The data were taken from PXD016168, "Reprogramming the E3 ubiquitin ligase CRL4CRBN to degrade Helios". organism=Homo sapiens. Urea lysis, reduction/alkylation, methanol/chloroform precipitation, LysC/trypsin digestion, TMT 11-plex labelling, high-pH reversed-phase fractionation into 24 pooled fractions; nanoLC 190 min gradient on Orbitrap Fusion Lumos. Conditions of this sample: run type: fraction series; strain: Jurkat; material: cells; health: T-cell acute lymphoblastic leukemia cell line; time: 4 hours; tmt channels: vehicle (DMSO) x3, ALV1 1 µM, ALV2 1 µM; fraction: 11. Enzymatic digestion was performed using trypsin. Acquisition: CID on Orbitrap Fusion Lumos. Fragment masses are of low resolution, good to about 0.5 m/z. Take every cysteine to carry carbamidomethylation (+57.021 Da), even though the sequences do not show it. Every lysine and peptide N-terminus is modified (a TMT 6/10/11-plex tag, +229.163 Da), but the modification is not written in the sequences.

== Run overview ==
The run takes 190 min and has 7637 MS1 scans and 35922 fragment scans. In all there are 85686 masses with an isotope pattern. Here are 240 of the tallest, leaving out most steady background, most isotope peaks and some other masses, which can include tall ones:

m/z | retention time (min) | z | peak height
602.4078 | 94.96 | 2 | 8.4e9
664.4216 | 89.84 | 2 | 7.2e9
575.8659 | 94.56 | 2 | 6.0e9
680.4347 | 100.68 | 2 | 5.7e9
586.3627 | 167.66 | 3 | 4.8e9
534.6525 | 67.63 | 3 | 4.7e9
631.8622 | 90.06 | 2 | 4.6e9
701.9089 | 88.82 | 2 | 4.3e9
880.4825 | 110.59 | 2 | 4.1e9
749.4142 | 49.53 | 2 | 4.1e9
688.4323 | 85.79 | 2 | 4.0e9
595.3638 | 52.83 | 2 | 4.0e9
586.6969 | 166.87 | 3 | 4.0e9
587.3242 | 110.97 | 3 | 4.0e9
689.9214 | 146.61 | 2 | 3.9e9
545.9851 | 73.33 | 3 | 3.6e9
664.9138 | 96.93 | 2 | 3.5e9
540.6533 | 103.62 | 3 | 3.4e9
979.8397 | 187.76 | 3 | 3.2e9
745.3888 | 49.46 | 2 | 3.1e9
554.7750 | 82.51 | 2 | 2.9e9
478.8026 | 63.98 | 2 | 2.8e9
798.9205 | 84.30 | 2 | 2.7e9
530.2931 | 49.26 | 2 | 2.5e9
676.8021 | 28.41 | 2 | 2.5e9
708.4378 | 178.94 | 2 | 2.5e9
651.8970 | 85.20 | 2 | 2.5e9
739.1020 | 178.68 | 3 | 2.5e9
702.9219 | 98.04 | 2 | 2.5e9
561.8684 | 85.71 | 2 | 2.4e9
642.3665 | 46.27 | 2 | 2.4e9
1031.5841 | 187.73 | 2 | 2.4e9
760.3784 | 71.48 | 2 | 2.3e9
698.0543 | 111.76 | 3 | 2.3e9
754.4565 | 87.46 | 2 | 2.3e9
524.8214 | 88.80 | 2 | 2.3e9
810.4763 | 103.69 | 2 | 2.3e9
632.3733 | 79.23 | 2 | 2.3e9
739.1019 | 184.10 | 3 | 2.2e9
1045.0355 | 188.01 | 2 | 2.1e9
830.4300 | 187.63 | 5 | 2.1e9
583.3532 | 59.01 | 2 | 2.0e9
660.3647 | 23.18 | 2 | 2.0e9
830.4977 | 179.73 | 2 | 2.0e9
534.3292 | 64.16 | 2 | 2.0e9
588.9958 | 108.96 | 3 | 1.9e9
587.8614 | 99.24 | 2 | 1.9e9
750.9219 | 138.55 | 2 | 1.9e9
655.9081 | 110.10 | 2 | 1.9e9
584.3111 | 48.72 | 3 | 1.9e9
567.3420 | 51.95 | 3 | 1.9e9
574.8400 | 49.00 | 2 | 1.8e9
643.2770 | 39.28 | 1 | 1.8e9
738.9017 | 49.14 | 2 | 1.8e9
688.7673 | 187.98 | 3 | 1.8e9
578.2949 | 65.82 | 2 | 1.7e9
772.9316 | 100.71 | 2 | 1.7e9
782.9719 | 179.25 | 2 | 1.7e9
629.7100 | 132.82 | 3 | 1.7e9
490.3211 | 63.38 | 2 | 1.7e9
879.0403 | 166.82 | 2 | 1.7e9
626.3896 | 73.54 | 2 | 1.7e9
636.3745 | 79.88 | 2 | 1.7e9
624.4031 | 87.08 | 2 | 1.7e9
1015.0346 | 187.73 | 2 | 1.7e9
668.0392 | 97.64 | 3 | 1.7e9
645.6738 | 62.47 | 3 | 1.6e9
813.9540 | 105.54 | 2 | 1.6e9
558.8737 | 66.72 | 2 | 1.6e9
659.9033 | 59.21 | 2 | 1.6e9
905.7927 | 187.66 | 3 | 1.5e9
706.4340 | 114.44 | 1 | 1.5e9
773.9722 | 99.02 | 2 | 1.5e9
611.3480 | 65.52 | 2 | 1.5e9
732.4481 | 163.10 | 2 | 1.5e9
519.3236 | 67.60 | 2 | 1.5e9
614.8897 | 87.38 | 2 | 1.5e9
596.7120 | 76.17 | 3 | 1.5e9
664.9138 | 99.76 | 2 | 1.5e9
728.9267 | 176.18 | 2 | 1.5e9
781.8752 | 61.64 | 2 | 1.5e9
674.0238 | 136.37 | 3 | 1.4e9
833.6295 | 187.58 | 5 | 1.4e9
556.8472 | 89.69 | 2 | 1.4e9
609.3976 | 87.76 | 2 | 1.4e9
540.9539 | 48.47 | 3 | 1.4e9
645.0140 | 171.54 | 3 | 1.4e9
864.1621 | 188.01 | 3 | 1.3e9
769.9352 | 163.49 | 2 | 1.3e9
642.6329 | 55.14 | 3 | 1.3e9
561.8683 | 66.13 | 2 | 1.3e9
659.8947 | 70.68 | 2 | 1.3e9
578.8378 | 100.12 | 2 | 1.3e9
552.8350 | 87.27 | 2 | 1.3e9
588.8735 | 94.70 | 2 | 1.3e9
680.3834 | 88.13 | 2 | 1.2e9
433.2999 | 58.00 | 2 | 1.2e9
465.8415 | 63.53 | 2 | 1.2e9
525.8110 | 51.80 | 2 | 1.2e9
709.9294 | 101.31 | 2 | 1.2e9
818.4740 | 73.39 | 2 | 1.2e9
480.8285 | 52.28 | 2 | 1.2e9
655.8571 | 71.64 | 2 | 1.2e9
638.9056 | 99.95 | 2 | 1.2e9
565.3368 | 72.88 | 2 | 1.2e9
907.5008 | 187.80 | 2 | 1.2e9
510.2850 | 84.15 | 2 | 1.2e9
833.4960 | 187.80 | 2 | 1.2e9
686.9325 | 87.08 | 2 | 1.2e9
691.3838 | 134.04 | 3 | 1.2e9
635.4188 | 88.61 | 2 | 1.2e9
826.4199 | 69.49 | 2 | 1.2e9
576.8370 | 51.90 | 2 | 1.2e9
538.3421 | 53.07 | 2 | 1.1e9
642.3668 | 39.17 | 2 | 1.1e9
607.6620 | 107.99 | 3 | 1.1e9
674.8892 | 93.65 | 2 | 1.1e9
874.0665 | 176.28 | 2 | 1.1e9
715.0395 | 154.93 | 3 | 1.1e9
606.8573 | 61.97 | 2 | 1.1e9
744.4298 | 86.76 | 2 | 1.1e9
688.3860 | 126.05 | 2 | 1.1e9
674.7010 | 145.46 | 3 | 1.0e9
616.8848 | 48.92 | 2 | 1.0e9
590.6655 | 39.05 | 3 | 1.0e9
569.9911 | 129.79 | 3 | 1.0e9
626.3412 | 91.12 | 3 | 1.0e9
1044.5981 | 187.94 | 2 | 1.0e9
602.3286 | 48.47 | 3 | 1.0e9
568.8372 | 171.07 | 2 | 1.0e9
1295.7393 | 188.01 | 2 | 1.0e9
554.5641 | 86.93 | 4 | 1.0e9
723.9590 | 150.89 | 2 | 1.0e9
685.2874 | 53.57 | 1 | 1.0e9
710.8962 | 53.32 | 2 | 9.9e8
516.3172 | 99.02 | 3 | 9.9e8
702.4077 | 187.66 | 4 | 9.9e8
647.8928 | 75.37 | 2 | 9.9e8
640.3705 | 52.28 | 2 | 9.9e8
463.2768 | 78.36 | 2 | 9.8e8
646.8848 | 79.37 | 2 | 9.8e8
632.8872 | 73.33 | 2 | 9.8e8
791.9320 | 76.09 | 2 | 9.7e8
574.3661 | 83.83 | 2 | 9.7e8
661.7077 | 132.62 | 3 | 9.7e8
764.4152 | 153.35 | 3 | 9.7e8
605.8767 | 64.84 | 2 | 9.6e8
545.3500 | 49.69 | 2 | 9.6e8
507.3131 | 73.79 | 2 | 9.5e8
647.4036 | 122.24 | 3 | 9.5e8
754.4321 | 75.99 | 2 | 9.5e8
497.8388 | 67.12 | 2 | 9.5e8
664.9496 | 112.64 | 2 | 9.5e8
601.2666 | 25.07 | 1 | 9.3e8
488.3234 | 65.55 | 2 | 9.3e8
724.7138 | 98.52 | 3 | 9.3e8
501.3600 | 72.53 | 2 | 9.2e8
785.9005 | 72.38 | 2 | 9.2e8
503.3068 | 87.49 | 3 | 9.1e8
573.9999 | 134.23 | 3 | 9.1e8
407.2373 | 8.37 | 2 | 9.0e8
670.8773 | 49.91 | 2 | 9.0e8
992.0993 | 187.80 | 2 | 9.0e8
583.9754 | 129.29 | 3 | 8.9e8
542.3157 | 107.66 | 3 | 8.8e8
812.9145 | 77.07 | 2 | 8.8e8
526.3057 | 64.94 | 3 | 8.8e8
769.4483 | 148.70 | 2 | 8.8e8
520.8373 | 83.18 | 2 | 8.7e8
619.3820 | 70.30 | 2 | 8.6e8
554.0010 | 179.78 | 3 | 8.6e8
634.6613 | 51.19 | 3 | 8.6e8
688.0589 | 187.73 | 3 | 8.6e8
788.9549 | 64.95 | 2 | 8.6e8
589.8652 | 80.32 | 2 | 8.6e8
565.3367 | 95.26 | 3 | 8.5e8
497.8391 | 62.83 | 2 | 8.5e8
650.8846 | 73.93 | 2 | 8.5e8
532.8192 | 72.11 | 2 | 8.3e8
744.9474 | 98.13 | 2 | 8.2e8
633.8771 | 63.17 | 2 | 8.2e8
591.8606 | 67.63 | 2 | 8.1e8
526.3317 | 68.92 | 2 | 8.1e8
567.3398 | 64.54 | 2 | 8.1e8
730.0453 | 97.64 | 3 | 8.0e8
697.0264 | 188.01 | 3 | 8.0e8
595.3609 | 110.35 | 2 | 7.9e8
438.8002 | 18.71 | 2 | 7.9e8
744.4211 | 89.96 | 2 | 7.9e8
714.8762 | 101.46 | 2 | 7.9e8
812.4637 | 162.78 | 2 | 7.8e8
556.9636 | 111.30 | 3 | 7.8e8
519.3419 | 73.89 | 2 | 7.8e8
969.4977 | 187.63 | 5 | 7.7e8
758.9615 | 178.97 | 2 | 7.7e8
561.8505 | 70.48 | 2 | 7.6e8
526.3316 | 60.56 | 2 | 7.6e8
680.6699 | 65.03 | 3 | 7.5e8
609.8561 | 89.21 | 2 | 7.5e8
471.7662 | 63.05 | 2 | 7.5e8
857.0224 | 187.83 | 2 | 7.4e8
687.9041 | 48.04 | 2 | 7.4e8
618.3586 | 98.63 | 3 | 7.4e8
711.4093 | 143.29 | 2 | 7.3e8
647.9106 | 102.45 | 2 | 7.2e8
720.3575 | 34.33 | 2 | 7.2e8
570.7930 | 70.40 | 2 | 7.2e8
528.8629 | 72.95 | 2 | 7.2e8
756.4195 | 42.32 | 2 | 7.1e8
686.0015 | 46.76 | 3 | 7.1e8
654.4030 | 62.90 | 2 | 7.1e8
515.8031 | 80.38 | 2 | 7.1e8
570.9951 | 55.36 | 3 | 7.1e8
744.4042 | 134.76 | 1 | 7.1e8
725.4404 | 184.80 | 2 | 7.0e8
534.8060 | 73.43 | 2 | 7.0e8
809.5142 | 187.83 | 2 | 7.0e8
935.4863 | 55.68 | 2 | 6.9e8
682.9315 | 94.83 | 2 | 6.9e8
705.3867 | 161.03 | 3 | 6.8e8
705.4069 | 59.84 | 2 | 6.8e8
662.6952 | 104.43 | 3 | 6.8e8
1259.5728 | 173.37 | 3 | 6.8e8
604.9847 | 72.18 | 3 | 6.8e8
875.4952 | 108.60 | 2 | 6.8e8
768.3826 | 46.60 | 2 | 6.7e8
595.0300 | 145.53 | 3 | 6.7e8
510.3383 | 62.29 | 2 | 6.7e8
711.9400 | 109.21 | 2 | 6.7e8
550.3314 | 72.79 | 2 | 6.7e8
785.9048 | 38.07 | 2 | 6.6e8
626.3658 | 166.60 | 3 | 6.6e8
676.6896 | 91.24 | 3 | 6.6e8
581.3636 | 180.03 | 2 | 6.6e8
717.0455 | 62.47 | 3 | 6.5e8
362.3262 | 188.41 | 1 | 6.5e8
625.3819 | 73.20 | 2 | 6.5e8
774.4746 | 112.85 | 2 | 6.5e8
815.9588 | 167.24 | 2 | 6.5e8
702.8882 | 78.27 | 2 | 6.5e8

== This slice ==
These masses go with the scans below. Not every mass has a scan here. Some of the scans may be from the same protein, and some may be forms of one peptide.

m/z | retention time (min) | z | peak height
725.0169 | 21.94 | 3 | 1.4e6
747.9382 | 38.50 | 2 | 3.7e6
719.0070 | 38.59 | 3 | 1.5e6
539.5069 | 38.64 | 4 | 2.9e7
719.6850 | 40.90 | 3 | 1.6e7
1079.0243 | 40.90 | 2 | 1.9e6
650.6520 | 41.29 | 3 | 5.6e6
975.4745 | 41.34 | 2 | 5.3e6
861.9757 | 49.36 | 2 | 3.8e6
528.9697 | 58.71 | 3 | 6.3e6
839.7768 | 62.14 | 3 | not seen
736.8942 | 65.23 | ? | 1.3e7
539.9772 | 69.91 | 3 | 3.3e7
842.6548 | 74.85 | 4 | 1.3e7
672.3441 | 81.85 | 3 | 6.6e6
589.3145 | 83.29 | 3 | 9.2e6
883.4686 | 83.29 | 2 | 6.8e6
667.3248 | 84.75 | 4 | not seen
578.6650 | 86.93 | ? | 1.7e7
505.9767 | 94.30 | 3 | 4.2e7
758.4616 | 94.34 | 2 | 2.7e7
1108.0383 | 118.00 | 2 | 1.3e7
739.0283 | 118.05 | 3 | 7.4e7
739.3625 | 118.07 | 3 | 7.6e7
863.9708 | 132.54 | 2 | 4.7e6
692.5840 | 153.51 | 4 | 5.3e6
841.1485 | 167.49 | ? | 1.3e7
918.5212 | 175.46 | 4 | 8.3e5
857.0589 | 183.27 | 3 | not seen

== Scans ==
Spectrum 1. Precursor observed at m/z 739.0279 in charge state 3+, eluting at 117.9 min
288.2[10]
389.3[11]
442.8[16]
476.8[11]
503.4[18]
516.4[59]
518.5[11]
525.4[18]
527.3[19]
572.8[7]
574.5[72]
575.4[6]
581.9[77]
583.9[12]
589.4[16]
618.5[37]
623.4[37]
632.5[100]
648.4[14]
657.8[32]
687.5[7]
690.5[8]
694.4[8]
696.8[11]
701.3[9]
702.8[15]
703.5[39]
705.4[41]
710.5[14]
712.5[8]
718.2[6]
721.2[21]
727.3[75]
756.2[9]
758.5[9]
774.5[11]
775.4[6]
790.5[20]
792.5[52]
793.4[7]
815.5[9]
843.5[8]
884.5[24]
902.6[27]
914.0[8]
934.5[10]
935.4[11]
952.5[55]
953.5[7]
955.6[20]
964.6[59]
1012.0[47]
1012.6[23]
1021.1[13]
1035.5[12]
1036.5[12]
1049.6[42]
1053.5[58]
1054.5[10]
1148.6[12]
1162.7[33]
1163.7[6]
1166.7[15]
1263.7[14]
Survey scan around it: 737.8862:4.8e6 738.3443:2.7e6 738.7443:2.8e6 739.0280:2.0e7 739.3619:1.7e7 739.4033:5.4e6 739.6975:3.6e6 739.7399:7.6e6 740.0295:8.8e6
Proposed sequence: ACLPSGSFLTCSSDNTIR
Reliability: confident, 99%
Peak labels: {"y2": 288.2, "y3": 389.3, "y8 2+": 476.8, "y4": 503.4, "y9-H2O 2+": 518.5, "y9 2+": 527.3, "b9-H2O 2+": 572.8, "b3": 574.5, "b3 isotope": 575.4, "b9 2+": 581.9, "y10 2+": 583.9, "y5": 618.5, "b10-H2O 2+": 623.4, "b10 2+": 632.5, "y11-H2O 2+": 648.4, "y11 2+": 657.8, "y6-H2O": 687.5, "b11-H2O 2+": 703.5, "y6": 705.4, "b11 2+": 712.5, "b12 2+": 756.2, "b5": 758.5, "y7-H2O": 774.5, "y7-H2O isotope": 775.4, "b13-H2O 2+": 790.5, "y7": 792.5, "y7 isotope": 793.4, "b6": 815.5, "b7-H2O": 884.5, "b7": 902.6, "b15 2+": 914.0, "y8-H2O": 934.5, "y8-NH3": 935.4, "y8": 952.5, "y8 isotope": 953.5, "b16-H2O 2+": 955.6, "b16 2+": 964.6, "b17-H2O 2+": 1012.0, "b17 2+": 1021.1, "y9-H2O": 1035.5, "y9-NH3": 1036.5, "b8": 1049.6, "y9": 1053.5, "y9 isotope": 1054.5, "y10-H2O": 1148.6, "b9": 1162.7, "b9 isotope": 1163.7, "y10": 1166.7, "b10": 1263.7}

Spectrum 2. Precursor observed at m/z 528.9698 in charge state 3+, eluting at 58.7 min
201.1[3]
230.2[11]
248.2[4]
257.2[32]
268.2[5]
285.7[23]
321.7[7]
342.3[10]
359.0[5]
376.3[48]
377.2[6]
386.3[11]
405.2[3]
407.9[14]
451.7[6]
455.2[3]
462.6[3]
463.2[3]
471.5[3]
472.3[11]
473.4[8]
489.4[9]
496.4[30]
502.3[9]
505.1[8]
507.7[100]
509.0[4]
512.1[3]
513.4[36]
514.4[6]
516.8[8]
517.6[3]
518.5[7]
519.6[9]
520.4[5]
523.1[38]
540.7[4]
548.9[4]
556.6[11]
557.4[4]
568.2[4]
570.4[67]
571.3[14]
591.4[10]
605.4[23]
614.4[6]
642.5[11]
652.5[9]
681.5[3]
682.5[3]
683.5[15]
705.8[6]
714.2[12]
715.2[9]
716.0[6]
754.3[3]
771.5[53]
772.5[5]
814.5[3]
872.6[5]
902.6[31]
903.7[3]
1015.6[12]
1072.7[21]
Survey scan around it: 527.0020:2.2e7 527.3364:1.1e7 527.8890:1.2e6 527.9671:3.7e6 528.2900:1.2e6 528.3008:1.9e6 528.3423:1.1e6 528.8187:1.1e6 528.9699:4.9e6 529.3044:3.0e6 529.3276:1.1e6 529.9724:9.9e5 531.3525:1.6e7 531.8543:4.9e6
Proposed sequence: NQVAEMLGHK
Reliability: confident, 99%
Peak labels: {"y2 2+": 257.2, "y3 2+": 285.7, "y4 2+": 342.3, "y1": 376.3, "b5 2+": 386.3, "y5 2+": 407.9, "b2 or y6 2+": 472.3, "y2-NH3": 496.4, "y7 2+": 507.7, "y2": 513.4, "y2 isotope": 514.4, "precursor-H2O 3+": 523.1, "y3": 570.4, "b9 2+": 605.4, "a4": 614.4, "b4": 642.5, "y4": 683.5, "b5": 771.5, "b5 isotope": 772.5, "y5": 814.5, "b6": 902.6, "b6 isotope": 903.7, "b7": 1015.6, "b8": 1072.7}

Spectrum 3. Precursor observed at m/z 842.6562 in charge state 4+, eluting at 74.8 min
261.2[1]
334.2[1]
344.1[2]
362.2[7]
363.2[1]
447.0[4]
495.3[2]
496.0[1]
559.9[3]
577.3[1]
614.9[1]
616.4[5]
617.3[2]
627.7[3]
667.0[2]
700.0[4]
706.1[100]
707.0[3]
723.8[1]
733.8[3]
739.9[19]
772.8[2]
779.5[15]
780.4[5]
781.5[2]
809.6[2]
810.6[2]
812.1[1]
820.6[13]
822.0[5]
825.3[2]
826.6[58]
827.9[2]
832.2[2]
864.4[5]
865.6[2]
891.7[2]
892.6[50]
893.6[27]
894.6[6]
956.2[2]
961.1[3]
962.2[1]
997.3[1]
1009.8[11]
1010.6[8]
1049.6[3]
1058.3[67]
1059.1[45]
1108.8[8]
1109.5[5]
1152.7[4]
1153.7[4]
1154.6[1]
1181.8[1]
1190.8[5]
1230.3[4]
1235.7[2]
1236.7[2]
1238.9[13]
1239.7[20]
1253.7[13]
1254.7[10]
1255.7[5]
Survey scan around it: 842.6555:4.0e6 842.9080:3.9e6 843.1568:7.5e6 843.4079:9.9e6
Proposed sequence: GTDIYLPYTPPSSESCHDGYQHQEK
Reliability: confident, 99%
Peak labels: {"y7 2+": 559.9, "y16 3+": 706.1, "b5": 779.5, "b5 isotope": 780.4, "b6": 892.6, "b6 isotope": 893.6, "y14 2+": 961.1, "y15 2+": 1009.8, "y16 2+": 1058.3, "b17-H2O 2+": 1059.1, "y17 2+": 1108.8, "b8": 1152.7, "y19 2+": 1238.9, "b9": 1253.7, "b9 isotope": 1254.7}

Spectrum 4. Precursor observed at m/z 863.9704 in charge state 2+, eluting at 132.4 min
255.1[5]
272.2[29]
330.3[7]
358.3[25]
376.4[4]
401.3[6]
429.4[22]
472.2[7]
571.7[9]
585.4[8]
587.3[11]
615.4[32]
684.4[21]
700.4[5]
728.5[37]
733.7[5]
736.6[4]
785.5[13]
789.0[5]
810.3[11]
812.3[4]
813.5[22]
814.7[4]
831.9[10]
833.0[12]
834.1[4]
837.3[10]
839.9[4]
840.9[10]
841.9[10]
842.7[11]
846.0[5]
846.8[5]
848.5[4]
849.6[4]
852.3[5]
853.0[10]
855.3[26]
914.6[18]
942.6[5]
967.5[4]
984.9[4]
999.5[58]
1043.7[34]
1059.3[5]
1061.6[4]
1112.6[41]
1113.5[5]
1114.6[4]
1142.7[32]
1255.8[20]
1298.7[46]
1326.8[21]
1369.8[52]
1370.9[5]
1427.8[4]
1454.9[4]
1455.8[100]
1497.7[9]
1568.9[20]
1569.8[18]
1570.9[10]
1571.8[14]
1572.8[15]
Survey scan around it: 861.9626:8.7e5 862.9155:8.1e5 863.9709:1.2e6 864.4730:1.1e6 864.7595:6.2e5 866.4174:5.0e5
Proposed sequence: QAWLGEEVLAEPR
Reliability: confident, 99%
Peak labels: {"y2-NH3": 255.1, "y2": 272.2, "a1": 330.3, "b1": 358.3, "b2": 429.4, "y4": 472.2, "y5": 585.4, "a3": 587.3, "b3": 615.4, "y6": 684.4, "a4": 700.4, "b4": 728.5, "b5": 785.5, "y7": 813.5, "y7 isotope": 814.7, "precursor-H2O 2+": 855.3, "b6": 914.6, "y8": 942.6, "y9": 999.5, "b7": 1043.7, "y10": 1112.6, "y10 isotope": 1113.5, "b8": 1142.7, "b9": 1255.8, "y11": 1298.7, "b10": 1326.8, "y12": 1369.8, "y12 isotope": 1370.9, "a11": 1427.8, "b11": 1455.8}

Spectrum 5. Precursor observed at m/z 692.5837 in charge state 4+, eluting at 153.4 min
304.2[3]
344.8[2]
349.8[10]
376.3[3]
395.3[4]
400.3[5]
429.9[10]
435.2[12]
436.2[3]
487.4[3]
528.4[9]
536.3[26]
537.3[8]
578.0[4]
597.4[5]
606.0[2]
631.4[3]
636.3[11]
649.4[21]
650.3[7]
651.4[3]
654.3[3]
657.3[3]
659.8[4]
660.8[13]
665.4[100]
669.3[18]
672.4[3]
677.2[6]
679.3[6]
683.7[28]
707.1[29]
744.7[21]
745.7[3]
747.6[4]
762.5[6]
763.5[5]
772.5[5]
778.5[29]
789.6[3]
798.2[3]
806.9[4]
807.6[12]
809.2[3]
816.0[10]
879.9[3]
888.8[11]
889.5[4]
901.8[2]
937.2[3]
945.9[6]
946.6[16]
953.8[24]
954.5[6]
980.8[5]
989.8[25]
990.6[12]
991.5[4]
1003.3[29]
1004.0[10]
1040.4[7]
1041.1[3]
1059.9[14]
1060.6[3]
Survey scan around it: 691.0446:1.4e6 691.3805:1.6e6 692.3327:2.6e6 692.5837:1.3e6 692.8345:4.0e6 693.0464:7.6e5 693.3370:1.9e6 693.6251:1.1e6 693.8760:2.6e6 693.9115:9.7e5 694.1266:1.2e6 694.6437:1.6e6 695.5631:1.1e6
Proposed sequence: AVQCTSDYPEHVCEVLLTMER selected as M+1
Reliability: confident, 99%
Peak labels: {"y2": 304.2, "b2": 400.3, "y3": 435.2, "y3 isotope": 436.2, "b3": 528.4, "y4": 536.3, "y4 isotope": 537.3, "y5-H2O": 631.4, "y5": 649.4, "y5 isotope": 650.3, "y6": 762.5, "b5": 789.6, "y14 2+ or b13 2+": 888.8, "b14 2+": 953.8, "y16 2+": 989.8, "y8": 990.6, "b15 2+": 1003.3, "b16 2+": 1059.9}

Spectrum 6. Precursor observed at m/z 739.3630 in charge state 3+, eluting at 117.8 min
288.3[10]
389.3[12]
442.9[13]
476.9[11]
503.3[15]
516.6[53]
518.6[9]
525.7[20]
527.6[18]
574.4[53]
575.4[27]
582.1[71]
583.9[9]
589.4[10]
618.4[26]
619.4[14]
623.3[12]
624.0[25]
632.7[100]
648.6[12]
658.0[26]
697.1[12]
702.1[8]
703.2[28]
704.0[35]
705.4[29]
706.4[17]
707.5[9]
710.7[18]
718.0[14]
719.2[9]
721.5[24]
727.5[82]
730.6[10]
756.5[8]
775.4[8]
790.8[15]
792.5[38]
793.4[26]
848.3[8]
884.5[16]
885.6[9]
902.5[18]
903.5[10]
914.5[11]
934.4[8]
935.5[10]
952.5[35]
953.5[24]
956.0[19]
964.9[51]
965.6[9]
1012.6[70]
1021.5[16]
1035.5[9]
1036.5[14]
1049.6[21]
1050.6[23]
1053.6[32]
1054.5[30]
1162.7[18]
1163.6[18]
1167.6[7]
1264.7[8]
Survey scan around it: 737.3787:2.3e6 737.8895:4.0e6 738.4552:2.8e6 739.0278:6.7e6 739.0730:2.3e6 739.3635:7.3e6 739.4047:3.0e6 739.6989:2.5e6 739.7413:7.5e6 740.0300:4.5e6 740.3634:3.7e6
Proposed sequence: ACLPSGSFLTCSSDNTIR selected as M+1
Reliability: confident, 99%
Peak labels: {"y2": 288.3, "y3": 389.3, "y8 2+": 476.9, "y4": 503.3, "y9 2+": 527.6, "b3": 574.4, "b3 isotope": 575.4, "b9 2+": 582.1, "y10 2+": 583.9, "y5": 618.4, "b10 2+": 632.7, "y6": 705.4, "y6 isotope": 706.4, "y7-NH3": 775.4, "y7": 792.5, "b14-H2O 2+": 848.3, "b7-H2O": 884.5, "b7-H2O isotope": 885.6, "b7": 902.5, "b7 isotope": 903.5, "y8": 952.5, "y8 isotope": 953.5, "b16 2+": 964.9, "y9-H2O": 1035.5, "y9-NH3": 1036.5, "b8": 1049.6, "y9": 1053.6, "b9": 1162.7}

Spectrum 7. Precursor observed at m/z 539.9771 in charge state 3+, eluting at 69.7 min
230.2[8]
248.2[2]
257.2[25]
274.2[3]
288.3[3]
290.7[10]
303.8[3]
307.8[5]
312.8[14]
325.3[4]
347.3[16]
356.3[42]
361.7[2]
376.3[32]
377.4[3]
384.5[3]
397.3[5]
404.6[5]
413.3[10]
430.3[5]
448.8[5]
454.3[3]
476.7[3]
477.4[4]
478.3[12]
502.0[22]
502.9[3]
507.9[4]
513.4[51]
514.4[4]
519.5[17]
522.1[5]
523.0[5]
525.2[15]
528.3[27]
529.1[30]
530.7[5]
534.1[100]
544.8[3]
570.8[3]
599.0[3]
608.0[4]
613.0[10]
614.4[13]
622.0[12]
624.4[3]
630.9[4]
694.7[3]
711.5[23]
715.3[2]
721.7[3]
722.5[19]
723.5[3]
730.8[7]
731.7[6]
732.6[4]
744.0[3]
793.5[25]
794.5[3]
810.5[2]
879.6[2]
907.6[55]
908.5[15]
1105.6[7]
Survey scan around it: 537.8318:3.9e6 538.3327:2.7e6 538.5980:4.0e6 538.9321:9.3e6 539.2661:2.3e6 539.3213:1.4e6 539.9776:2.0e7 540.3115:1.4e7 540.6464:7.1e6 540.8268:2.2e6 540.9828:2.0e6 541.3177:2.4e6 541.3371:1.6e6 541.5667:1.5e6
Proposed sequence: FTPFANPTHK
Reliability: confident, 99%
Peak labels: {"y2 2+": 257.2, "y3 2+": 307.8, "y4 2+": 356.3, "y1": 376.3, "b5 2+": 397.3, "y5 2+": 413.3, "y6 2+": 448.8, "b6 2+": 454.3, "b2": 478.3, "y2": 513.4, "y2 isotope": 514.4, "precursor-H2O 3+": 534.1, "y8 2+": 570.8, "y3": 614.4, "y4": 711.5, "b4": 722.5, "b4 isotope": 723.5, "b5": 793.5, "b5 isotope": 794.5, "b6": 907.6, "b6 isotope": 908.5, "b8": 1105.6}

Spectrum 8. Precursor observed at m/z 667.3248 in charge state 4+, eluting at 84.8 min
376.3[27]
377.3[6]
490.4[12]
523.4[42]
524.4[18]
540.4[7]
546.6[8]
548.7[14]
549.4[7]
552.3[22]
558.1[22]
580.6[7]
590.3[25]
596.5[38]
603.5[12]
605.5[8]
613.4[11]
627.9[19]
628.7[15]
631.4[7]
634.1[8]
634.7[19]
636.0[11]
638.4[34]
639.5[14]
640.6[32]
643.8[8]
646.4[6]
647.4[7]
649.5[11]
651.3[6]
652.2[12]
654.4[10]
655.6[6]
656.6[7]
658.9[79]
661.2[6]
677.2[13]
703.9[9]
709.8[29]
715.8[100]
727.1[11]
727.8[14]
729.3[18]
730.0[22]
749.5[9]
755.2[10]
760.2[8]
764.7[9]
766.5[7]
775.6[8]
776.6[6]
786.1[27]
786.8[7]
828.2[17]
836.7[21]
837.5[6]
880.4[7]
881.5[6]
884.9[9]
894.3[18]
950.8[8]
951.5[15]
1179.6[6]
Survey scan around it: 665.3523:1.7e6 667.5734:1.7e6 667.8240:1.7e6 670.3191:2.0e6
Proposed sequence: YCCEHLLDHITN[+0.9840]NQDFK
Reliability: possible, 60%
Close rivals: YCCEHLLDHITNN[+0.9840]QDFK (unlikely, 30%)
Localization is not certain.
Peak labels, taking the likeliest candidate: {"y1": 376.3, "y1 isotope": 377.3, "b5 2+": 490.4, "y2": 523.4, "y2 isotope": 524.4, "b12 3+ or y8-H2O 2+": 596.5, "b7 2+": 603.5, "y8 2+": 605.5, "y3": 638.4, "y3 isotope": 639.5, "y14 3+ or b8-H2O 2+": 652.2, "b14 3+": 677.2, "b15 3+": 715.8, "b9 2+": 729.3, "y4-NH3": 749.5, "b16 3+": 764.7, "y4": 766.5, "b10 2+": 786.1, "b11 2+": 836.7, "y5": 880.4, "b12 2+": 894.3}

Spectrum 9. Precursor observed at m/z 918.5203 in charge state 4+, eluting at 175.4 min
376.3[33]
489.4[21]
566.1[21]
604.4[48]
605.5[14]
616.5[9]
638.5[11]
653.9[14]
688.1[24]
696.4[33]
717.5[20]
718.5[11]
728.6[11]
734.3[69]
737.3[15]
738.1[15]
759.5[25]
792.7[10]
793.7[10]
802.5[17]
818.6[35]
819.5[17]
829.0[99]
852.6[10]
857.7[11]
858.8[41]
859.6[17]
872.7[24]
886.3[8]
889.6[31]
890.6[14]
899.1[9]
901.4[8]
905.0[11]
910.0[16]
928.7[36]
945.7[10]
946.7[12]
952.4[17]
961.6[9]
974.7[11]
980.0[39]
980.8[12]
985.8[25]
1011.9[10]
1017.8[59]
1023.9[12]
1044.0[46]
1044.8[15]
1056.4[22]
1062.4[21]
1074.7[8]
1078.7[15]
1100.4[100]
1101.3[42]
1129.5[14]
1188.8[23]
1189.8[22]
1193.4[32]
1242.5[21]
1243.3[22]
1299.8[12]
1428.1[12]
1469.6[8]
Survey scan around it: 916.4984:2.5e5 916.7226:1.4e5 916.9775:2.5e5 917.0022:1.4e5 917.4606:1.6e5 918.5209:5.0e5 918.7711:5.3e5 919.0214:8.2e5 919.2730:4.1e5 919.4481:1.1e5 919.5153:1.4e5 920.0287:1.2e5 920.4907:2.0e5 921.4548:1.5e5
Proposed sequence: KEESVVGSVTQLNQQIGQVNNAATLDLK
Reliability: confident, 99%
Peak labels: {"y1": 376.3, "y2": 489.4, "b6 2+": 566.1, "y3": 604.4, "y3 isotope": 605.5, "y4": 717.5, "y4 isotope": 718.5, "y13 2+": 793.7, "y5": 818.6, "y5 isotope": 819.5, "y14 2+": 857.7, "b12 2+": 858.8, "y6": 889.6, "y6 isotope": 890.6, "b14 2+": 980.0, "b15 2+": 1044.0, "y8": 1074.7, "b16 2+": 1100.4, "y9": 1188.8, "b19 2+ or y21 2+": 1242.5}

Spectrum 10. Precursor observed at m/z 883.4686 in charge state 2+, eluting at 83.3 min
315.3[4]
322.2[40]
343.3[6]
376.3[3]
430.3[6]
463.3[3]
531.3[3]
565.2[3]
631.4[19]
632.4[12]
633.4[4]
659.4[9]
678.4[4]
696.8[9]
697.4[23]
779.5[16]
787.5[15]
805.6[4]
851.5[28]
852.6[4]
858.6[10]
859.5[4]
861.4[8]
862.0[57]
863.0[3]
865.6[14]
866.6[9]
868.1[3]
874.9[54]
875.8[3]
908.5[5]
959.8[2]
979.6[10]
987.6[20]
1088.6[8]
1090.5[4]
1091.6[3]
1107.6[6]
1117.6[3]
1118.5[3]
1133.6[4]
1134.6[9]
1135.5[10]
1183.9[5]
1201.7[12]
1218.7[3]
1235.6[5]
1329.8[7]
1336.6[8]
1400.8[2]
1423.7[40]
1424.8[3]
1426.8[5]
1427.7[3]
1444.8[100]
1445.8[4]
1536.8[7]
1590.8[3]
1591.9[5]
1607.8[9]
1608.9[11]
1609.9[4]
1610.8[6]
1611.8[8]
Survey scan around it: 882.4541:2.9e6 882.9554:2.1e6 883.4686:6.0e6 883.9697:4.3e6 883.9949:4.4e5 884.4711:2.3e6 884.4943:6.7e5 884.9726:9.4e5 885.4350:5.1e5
Proposed sequence: ISTQQAETLQDFR
Reliability: confident, 99%
Peak labels: {"a1": 315.3, "y2": 322.2, "b1": 343.3, "b2": 430.3, "b3": 531.3, "y4": 565.2, "a4": 631.4, "b4": 659.4, "y5": 678.4, "y6": 779.5, "b5": 787.5, "b6": 858.6, "b6 isotope": 859.5, "precursor-H2O 2+": 874.9, "y7": 908.5, "y8": 979.6, "b7": 987.6, "b8": 1088.6, "y9-NH3": 1090.5, "y9-NH3 isotope": 1091.6, "y9": 1107.6, "b9": 1201.7, "y10-NH3": 1218.7, "y10": 1235.6, "b10": 1329.8, "y11": 1336.6, "y12": 1423.7, "y12 isotope": 1424.8, "b11-H2O": 1426.8, "b11": 1444.8, "b11 isotope": 1445.8, "b12": 1591.9}

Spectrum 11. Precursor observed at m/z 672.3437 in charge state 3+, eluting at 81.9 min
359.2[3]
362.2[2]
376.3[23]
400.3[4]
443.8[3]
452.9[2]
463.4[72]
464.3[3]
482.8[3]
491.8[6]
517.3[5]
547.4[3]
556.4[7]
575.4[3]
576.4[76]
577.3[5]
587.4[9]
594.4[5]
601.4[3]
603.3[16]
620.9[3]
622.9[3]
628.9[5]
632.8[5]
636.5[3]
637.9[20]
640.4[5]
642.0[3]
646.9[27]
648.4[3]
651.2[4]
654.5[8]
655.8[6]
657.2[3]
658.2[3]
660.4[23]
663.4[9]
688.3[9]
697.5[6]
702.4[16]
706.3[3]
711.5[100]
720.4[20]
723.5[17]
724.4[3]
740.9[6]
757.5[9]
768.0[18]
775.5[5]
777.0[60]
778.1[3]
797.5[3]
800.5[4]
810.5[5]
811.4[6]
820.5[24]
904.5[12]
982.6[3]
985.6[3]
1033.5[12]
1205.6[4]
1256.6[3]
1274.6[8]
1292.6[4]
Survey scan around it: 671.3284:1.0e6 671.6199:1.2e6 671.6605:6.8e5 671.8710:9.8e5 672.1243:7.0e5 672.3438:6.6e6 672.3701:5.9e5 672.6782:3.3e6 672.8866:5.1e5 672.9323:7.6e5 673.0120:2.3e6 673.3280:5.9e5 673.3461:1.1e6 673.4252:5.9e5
Proposed sequence: GICQSEEN[+0.9840]GSFLSK
Reliability: probable, 95%
Peak labels: {"y4 2+": 362.2, "y1": 376.3, "b2": 400.3, "y2": 463.4, "y2 isotope": 464.3, "y7 2+": 491.8, "b7 2+": 517.3, "y8 2+": 556.4, "y3": 576.4, "y3 isotope": 577.3, "b9 2+": 603.3, "y9 2+": 620.9, "b10-H2O 2+": 637.9, "b10 2+": 646.9, "a4": 660.4, "b4": 688.3, "b11-H2O 2+": 711.5, "b11 2+": 720.4, "y4": 723.5, "y4 isotope": 724.4, "b5-H2O": 757.5, "b12-H2O 2+": 768.0, "b5": 775.5, "b12 2+": 777.0, "y5": 810.5, "b13-H2O 2+": 811.4, "b13 2+": 820.5, "b6": 904.5, "y7": 982.6, "b7": 1033.5, "b9": 1205.6, "b10-H2O": 1274.6, "b10": 1292.6}

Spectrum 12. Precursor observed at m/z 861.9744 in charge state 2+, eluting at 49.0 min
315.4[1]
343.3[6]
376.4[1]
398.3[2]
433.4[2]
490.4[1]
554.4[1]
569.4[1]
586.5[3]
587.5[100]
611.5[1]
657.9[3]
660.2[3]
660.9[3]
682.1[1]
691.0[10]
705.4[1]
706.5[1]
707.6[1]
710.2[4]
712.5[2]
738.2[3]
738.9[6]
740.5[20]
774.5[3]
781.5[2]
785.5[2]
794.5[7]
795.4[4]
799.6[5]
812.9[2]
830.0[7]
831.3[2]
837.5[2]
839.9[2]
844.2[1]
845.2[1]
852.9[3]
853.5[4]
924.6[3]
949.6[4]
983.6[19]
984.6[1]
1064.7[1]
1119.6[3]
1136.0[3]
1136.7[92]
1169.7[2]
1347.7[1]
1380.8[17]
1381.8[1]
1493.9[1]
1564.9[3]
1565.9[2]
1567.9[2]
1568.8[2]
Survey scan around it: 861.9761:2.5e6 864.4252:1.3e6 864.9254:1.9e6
Proposed sequence: LPNGEPSPDPGGK
Reliability: confident, 99%
Peak labels: {"b1": 343.3, "y1": 376.4, "y2": 433.4, "y3": 490.4, "y4": 587.5, "y12 2+": 691.0, "a5": 712.5, "b5": 740.5, "y6": 799.6, "precursor-H2O 2+": 852.9, "b7": 924.6, "y8": 983.6, "y8 isotope": 984.6, "b9-NH3": 1119.6, "b9": 1136.7, "y12": 1380.8, "y12 isotope": 1381.8}

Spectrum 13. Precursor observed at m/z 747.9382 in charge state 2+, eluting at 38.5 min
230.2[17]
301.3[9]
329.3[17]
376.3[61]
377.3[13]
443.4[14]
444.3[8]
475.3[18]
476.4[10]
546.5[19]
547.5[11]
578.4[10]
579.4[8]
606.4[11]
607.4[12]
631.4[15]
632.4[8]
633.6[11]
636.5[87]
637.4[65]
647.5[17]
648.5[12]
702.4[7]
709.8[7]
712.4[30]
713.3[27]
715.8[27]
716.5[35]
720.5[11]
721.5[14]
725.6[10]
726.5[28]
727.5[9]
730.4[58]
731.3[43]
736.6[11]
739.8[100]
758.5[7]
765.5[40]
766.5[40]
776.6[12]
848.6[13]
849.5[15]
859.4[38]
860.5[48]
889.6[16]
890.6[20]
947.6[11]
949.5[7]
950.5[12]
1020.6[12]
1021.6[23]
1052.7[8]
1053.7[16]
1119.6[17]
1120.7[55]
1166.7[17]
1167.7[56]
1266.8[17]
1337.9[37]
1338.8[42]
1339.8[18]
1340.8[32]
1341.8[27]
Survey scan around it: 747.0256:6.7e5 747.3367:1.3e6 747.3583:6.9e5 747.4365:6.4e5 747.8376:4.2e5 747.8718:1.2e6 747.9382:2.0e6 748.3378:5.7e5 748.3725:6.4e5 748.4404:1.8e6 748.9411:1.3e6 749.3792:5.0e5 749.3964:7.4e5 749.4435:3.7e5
Proposed sequence: VNYNQTAVK
Reliability: confident, 99%
Peak labels: {"a1": 301.3, "b1": 329.3, "y1": 376.3, "y1 isotope": 377.3, "b2": 443.4, "y2": 475.3, "y3": 546.5, "a3": 578.4, "b3": 606.4, "y4": 647.5, "b4-H2O": 702.4, "b4": 720.5, "precursor-NH3 2+": 739.8, "y5-NH3": 758.5, "b5": 848.6, "y6": 889.6, "b6": 949.5, "b7": 1020.6, "y7": 1052.7, "b8": 1119.6, "y8": 1166.7}

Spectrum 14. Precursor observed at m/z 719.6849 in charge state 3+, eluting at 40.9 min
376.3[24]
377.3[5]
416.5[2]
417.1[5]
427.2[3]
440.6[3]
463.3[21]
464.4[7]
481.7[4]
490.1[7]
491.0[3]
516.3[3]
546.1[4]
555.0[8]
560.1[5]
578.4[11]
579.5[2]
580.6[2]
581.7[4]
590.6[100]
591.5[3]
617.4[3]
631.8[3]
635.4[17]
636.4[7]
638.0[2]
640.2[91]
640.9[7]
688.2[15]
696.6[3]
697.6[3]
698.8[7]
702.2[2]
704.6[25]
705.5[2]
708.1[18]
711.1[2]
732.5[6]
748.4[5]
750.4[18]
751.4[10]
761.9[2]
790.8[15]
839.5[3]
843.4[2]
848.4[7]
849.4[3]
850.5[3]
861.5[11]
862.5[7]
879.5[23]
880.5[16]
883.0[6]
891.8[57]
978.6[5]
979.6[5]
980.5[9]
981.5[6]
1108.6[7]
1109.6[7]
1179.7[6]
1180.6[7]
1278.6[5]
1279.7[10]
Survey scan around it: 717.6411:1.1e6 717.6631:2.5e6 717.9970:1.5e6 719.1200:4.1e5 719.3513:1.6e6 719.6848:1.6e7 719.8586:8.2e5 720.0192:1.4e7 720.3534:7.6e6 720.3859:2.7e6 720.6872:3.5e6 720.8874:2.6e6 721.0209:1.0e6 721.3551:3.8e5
Proposed sequence: STSNETMQAVEDGDSK
Reliability: confident, 99%
Peak labels: {"y1": 376.3, "y1 isotope": 377.3, "y2": 463.3, "y2 isotope": 464.4, "b8 2+": 555.0, "y3": 578.4, "y3 isotope": 579.5, "b9 2+": 590.6, "y4-H2O": 617.4, "y4": 635.4, "y4 isotope": 636.4, "b10 2+": 640.2, "b11 2+": 704.6, "y5-H2O": 732.5, "b5": 748.4, "y5": 750.4, "y5 isotope": 751.4, "b13 2+": 790.8, "y6-H2O or y14-H2O 2+": 861.5, "y6": 879.5, "y6 isotope": 880.5, "b15 2+": 891.8, "y7": 978.6, "b7": 980.5, "b7 isotope": 981.5, "b8": 1108.6, "b9": 1179.7, "b10": 1278.6}

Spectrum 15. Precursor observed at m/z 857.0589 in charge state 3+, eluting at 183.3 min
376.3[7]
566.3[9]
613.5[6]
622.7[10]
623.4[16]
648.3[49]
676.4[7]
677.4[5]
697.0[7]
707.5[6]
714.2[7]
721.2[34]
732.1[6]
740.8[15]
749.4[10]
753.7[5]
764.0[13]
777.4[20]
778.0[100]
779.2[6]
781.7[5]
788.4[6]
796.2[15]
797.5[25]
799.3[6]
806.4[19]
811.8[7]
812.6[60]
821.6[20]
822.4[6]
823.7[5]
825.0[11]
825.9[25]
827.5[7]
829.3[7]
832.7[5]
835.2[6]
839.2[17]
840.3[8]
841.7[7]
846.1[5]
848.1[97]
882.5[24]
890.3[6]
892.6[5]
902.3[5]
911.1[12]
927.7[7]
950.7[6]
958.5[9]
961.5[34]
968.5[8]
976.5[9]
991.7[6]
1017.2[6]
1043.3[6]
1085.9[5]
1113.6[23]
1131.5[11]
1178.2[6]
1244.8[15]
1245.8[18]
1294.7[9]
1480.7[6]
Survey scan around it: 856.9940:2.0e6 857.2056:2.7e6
Proposed sequence: NYM[+15.9949]DAQYYGEIGIGTPPQCF
Reliability: probable, 90%
Peak labels: {"b7 2+": 566.3, "y5": 648.3, "b10 2+": 740.8, "y6": 749.4, "b11 2+": 797.5, "y7": 806.4, "b5-H2O": 822.4, "b12 2+": 825.9, "b13 2+": 882.5, "b14 2+": 911.1, "y9-H2O": 958.5, "b15 2+": 961.5, "b6": 968.5, "y9": 976.5, "b7-H2O or b18-H2O 2+": 1113.6, "b7": 1131.5, "b8": 1294.7, "b10": 1480.7}

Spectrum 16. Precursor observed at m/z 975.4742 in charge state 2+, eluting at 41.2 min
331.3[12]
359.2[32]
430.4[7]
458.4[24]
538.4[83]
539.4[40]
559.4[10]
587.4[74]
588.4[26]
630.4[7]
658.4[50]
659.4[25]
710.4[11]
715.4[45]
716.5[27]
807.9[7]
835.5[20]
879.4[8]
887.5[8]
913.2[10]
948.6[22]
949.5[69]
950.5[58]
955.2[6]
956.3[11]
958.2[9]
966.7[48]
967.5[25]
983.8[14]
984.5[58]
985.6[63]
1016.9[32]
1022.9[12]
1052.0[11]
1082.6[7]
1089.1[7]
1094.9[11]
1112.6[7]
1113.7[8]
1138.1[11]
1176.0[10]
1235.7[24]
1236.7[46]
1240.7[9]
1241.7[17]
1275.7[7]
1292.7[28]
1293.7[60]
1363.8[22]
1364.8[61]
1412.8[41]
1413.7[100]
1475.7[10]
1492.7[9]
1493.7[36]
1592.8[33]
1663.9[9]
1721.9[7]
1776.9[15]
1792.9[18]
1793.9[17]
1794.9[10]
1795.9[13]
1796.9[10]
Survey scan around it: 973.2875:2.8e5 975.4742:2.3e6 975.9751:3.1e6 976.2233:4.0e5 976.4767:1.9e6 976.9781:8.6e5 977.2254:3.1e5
Proposed sequence: EVEAGPGDQQGDSYLR
Reliability: confident, 99%
Peak labels: {"a1": 331.3, "b1": 359.2, "a2": 430.4, "b2": 458.4, "y4": 538.4, "a3": 559.4, "b3": 587.4, "b3 isotope": 588.4, "a4": 630.4, "b4": 658.4, "b4 isotope": 659.4, "y6": 710.4, "b5": 715.4, "b5 isotope": 716.5, "y8-H2O": 948.6, "y8-NH3": 949.5, "precursor-H2O 2+": 966.7, "b8": 984.5, "b9": 1112.6, "y11": 1235.7, "b10": 1240.7, "y12-NH3": 1275.7, "y12": 1292.7, "y13": 1363.8, "b12": 1412.8, "y14-NH3": 1475.7, "y14": 1492.7}

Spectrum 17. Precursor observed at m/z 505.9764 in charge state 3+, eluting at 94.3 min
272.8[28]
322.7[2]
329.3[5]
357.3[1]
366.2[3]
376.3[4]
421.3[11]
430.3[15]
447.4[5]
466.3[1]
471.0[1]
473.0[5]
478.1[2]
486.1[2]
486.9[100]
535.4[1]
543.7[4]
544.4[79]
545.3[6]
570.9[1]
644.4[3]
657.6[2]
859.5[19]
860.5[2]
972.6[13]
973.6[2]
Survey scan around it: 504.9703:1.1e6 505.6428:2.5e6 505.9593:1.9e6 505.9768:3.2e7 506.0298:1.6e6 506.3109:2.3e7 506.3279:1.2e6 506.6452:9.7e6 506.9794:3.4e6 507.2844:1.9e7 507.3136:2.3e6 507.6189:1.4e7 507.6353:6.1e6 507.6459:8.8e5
Proposed sequence: SDVLSQLPAK
Reliability: confident, 98%
Peak labels: {"y3 2+": 272.8, "b4 2+": 322.7, "y4 2+": 329.3, "b5 2+": 366.2, "y1": 376.3, "b6-H2O 2+": 421.3, "b6 2+ or y2-NH3": 430.3, "y2": 447.4, "b7 2+": 486.9, "y3": 544.4, "y3 isotope": 545.3, "b4": 644.4, "b6": 859.5, "b6 isotope": 860.5, "b7": 972.6, "b7 isotope": 973.6}

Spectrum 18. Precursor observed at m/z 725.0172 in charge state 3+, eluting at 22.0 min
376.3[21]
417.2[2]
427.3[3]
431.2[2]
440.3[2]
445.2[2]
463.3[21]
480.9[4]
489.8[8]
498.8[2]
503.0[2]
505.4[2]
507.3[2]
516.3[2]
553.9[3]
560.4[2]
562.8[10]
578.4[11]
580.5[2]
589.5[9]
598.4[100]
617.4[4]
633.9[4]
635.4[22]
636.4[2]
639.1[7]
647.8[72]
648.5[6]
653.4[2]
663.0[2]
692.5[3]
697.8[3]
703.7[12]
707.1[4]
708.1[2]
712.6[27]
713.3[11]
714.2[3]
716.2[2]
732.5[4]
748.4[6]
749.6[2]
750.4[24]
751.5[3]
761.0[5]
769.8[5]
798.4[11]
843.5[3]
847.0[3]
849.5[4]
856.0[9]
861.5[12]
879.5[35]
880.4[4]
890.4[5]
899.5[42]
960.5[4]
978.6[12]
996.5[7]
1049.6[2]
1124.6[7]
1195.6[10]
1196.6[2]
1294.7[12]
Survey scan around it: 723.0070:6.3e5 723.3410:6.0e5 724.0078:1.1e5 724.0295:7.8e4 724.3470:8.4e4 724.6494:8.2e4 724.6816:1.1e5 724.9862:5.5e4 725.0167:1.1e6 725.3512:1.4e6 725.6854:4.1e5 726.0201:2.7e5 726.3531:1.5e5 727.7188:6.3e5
Relative to scan 14, the neutral mass is about 16.00 Da heavier. The peaks in common include scan 14's b5, y1, y2, y3, y4, y5, y6 and y7. Moved by the same mass, divided by the ion's charge: scan 14's b7 to 996.5, b8 to 1124.6, b8 2+ to 562.8, b9 to 1195.6, b9 2+ to 598.4.
Proposed sequence: STSNETM[+15.9949]QAVEDGDSK
Reliability: confident, 99%
Peak labels: {"y1": 376.3, "y6 2+": 440.3, "y2": 463.3, "y7 2+": 489.8, "y8-H2O 2+": 516.3, "b8-H2O 2+": 553.9, "b8 2+": 562.8, "y3": 578.4, "y9 2+ or b9-H2O 2+": 589.5, "b9 2+": 598.4, "y4-H2O": 617.4, "y4": 635.4, "y4 isotope": 636.4, "b10 2+": 647.8, "b11 2+": 712.6, "y11 2+": 713.3, "y5-H2O": 732.5, "b5": 748.4, "b5 isotope": 749.6, "y5": 750.4, "y5 isotope": 751.5, "b12-H2O 2+": 761.0, "b13 2+": 798.4, "b14-H2O 2+": 847.0, "b6": 849.5, "b14 2+": 856.0, "y6-H2O": 861.5, "y6": 879.5, "y6 isotope": 880.4, "b15-H2O 2+": 890.4, "b15 2+": 899.5, "y7-H2O": 960.5, "y7": 978.6, "b7": 996.5, "y8": 1049.6, "b8": 1124.6, "b9": 1195.6, "b9 isotope": 1196.6, "b10": 1294.7}

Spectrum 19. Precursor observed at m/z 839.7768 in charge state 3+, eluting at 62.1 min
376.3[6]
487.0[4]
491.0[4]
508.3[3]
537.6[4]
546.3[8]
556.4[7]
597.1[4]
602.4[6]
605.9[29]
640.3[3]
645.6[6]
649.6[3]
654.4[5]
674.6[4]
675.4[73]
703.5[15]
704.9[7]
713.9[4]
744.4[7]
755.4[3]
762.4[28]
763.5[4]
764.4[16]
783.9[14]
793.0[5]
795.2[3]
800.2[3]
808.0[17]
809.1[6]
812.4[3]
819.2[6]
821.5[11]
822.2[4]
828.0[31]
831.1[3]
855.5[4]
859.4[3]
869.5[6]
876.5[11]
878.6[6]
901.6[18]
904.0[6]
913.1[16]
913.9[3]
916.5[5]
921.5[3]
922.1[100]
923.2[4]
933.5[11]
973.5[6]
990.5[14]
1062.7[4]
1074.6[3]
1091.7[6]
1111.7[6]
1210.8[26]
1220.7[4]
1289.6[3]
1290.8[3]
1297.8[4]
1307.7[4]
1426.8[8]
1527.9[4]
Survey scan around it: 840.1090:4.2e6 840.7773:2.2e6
Proposed sequence: PSSTTPTPLVSETGGNSPSDK
Reliability: confident, 99%
Peak labels: {"y1": 376.3, "y9 2+": 546.3, "b4": 602.4, "b10 2+": 605.9, "b11 2+": 649.6, "y11 2+": 654.4, "y4": 675.4, "b5": 703.5, "b12 2+": 713.9, "y5-H2O": 744.4, "b13-H2O 2+": 755.4, "y5": 762.4, "y5 isotope": 763.5, "b13 2+": 764.4, "b14-H2O 2+": 783.9, "b14 2+": 793.0, "b15-H2O 2+": 812.4, "b15 2+": 821.5, "b16-H2O 2+": 869.5, "y6": 876.5, "b16 2+": 878.6, "b7": 901.6, "b17-H2O 2+": 913.1, "y7-NH3": 916.5, "b17 2+": 922.1, "y7": 933.5, "y8-NH3": 973.5, "y8": 990.5, "b20-H2O 2+": 1062.7, "y9-NH3": 1074.6, "y9": 1091.7, "b9": 1111.7, "b10": 1210.8, "y10": 1220.7, "y11-H2O": 1289.6, "y11-H2O isotope": 1290.8, "b11": 1297.8, "y11": 1307.7, "b12": 1426.8, "b13": 1527.9}

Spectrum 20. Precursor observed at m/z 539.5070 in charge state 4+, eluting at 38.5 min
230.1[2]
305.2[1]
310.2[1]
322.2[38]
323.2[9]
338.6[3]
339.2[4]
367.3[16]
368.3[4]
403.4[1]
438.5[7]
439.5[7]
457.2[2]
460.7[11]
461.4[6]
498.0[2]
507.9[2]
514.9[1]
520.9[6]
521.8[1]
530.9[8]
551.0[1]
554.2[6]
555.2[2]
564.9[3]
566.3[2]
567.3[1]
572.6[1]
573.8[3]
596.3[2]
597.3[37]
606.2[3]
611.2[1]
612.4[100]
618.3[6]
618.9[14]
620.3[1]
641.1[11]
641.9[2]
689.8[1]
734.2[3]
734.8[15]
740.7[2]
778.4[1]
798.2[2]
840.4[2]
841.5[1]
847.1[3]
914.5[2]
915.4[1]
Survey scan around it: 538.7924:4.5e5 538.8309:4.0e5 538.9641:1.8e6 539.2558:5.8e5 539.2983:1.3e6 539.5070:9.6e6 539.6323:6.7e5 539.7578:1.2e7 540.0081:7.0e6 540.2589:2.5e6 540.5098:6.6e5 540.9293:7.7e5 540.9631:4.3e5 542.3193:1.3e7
Proposed sequence: HPPDEDFRGPPDEDFR
Reliability: confident, 99%
Peak labels: {"y2": 322.2, "b4 2+": 338.6, "a1": 339.2, "b1": 367.3, "b1 isotope": 368.3, "y7 2+": 438.5, "b6 2+": 460.7, "b12 3+": 530.9, "y15 3+": 597.3, "b8 2+": 612.4, "y10 2+": 618.3, "b9 2+": 641.1}

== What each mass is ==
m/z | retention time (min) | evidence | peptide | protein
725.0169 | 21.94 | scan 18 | STSNETM[+15.9949]QAVEDGDSK | QSER1
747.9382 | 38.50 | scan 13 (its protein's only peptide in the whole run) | VNYNQTAVK | JADE1 (rests on one peptide)
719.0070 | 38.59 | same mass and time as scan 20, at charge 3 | HPPDEDFRGPPDEDFR | RBM12B
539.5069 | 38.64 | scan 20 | HPPDEDFRGPPDEDFR | RBM12B
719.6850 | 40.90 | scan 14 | STSNETMQAVEDGDSK | QSER1
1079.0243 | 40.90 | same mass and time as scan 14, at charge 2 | STSNETMQAVEDGDSK | QSER1
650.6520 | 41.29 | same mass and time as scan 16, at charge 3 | EVEAGPGDQQGDSYLR | WDR62
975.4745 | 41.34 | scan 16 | EVEAGPGDQQGDSYLR | WDR62
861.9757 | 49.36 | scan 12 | LPNGEPSPDPGGK | TSC22D4
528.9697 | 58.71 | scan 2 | NQVAEMLGHK | WDR62
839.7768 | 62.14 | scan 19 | PSSTTPTPLVSETGGNSPSDK | QSER1
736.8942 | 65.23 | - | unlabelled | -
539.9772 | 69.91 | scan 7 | FTPFANPTHK | SMARCAL1
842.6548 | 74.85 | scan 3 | GTDIYLPYTPPSSESCHDGYQHQEK | QSER1
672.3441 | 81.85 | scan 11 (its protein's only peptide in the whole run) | GICQSEEN[+0.9840]GSFLSK | DENND10 (or a close relative) (rests on one peptide)
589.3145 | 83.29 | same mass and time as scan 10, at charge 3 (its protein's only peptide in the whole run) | ISTQQAETLQDFR | DIS3L (rests on one peptide)
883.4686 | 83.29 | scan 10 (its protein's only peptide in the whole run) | ISTQQAETLQDFR | DIS3L (rests on one peptide)
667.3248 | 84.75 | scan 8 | YCCEHLLDHITN[+0.9840]NQDFK (site uncertain) | PPM1A
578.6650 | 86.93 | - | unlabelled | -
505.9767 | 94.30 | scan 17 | SDVLSQLPAK | SMARCAL1
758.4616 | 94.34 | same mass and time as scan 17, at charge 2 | SDVLSQLPAK | SMARCAL1
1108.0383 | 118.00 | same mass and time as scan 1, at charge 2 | ACLPSGSFLTCSSDNTIR | WDR62
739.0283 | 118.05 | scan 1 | ACLPSGSFLTCSSDNTIR | WDR62
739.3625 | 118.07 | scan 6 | ACLPSGSFLTCSSDNTIR selected as M+1 | WDR62
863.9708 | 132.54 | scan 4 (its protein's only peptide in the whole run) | QAWLGEEVLAEPR | RGS14 (rests on one peptide)
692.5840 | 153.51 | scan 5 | AVQCTSDYPEHVCEVLLTMER selected as M+1 | SART3
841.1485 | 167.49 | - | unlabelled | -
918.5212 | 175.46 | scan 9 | KEESVVGSVTQLNQQIGQVNNAATLDLK | QSER1
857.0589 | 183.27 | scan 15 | NYM[+15.9949]DAQYYGEIGIGTPPQCF | CTSD

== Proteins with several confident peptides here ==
- Scans 1, 2, 6 and 16: 3 peptides of WD repeat-containing protein 62 (WDR62, O43379). These scans cover residues 146-155, 421-438 and 962-977 of its 1518 residues.
- Scans 3, 9, 14, 18 and 19: 4 peptides of Glutamine and serine-rich protein 1 (QSER1, Q2KHR3). These scans cover residues 631-658, 872-887, 1106-1130 and 1195-1215 of its 1735 residues.
- Scans 7 and 17: 2 peptides of SWI/SNF-related matrix-associated actin-dependent regulator of chromatin subfamily A-like protein 1 (SMARCAL1, Q9NZC9). These scans cover residues 156-165 and 648-657 of its 954 residues.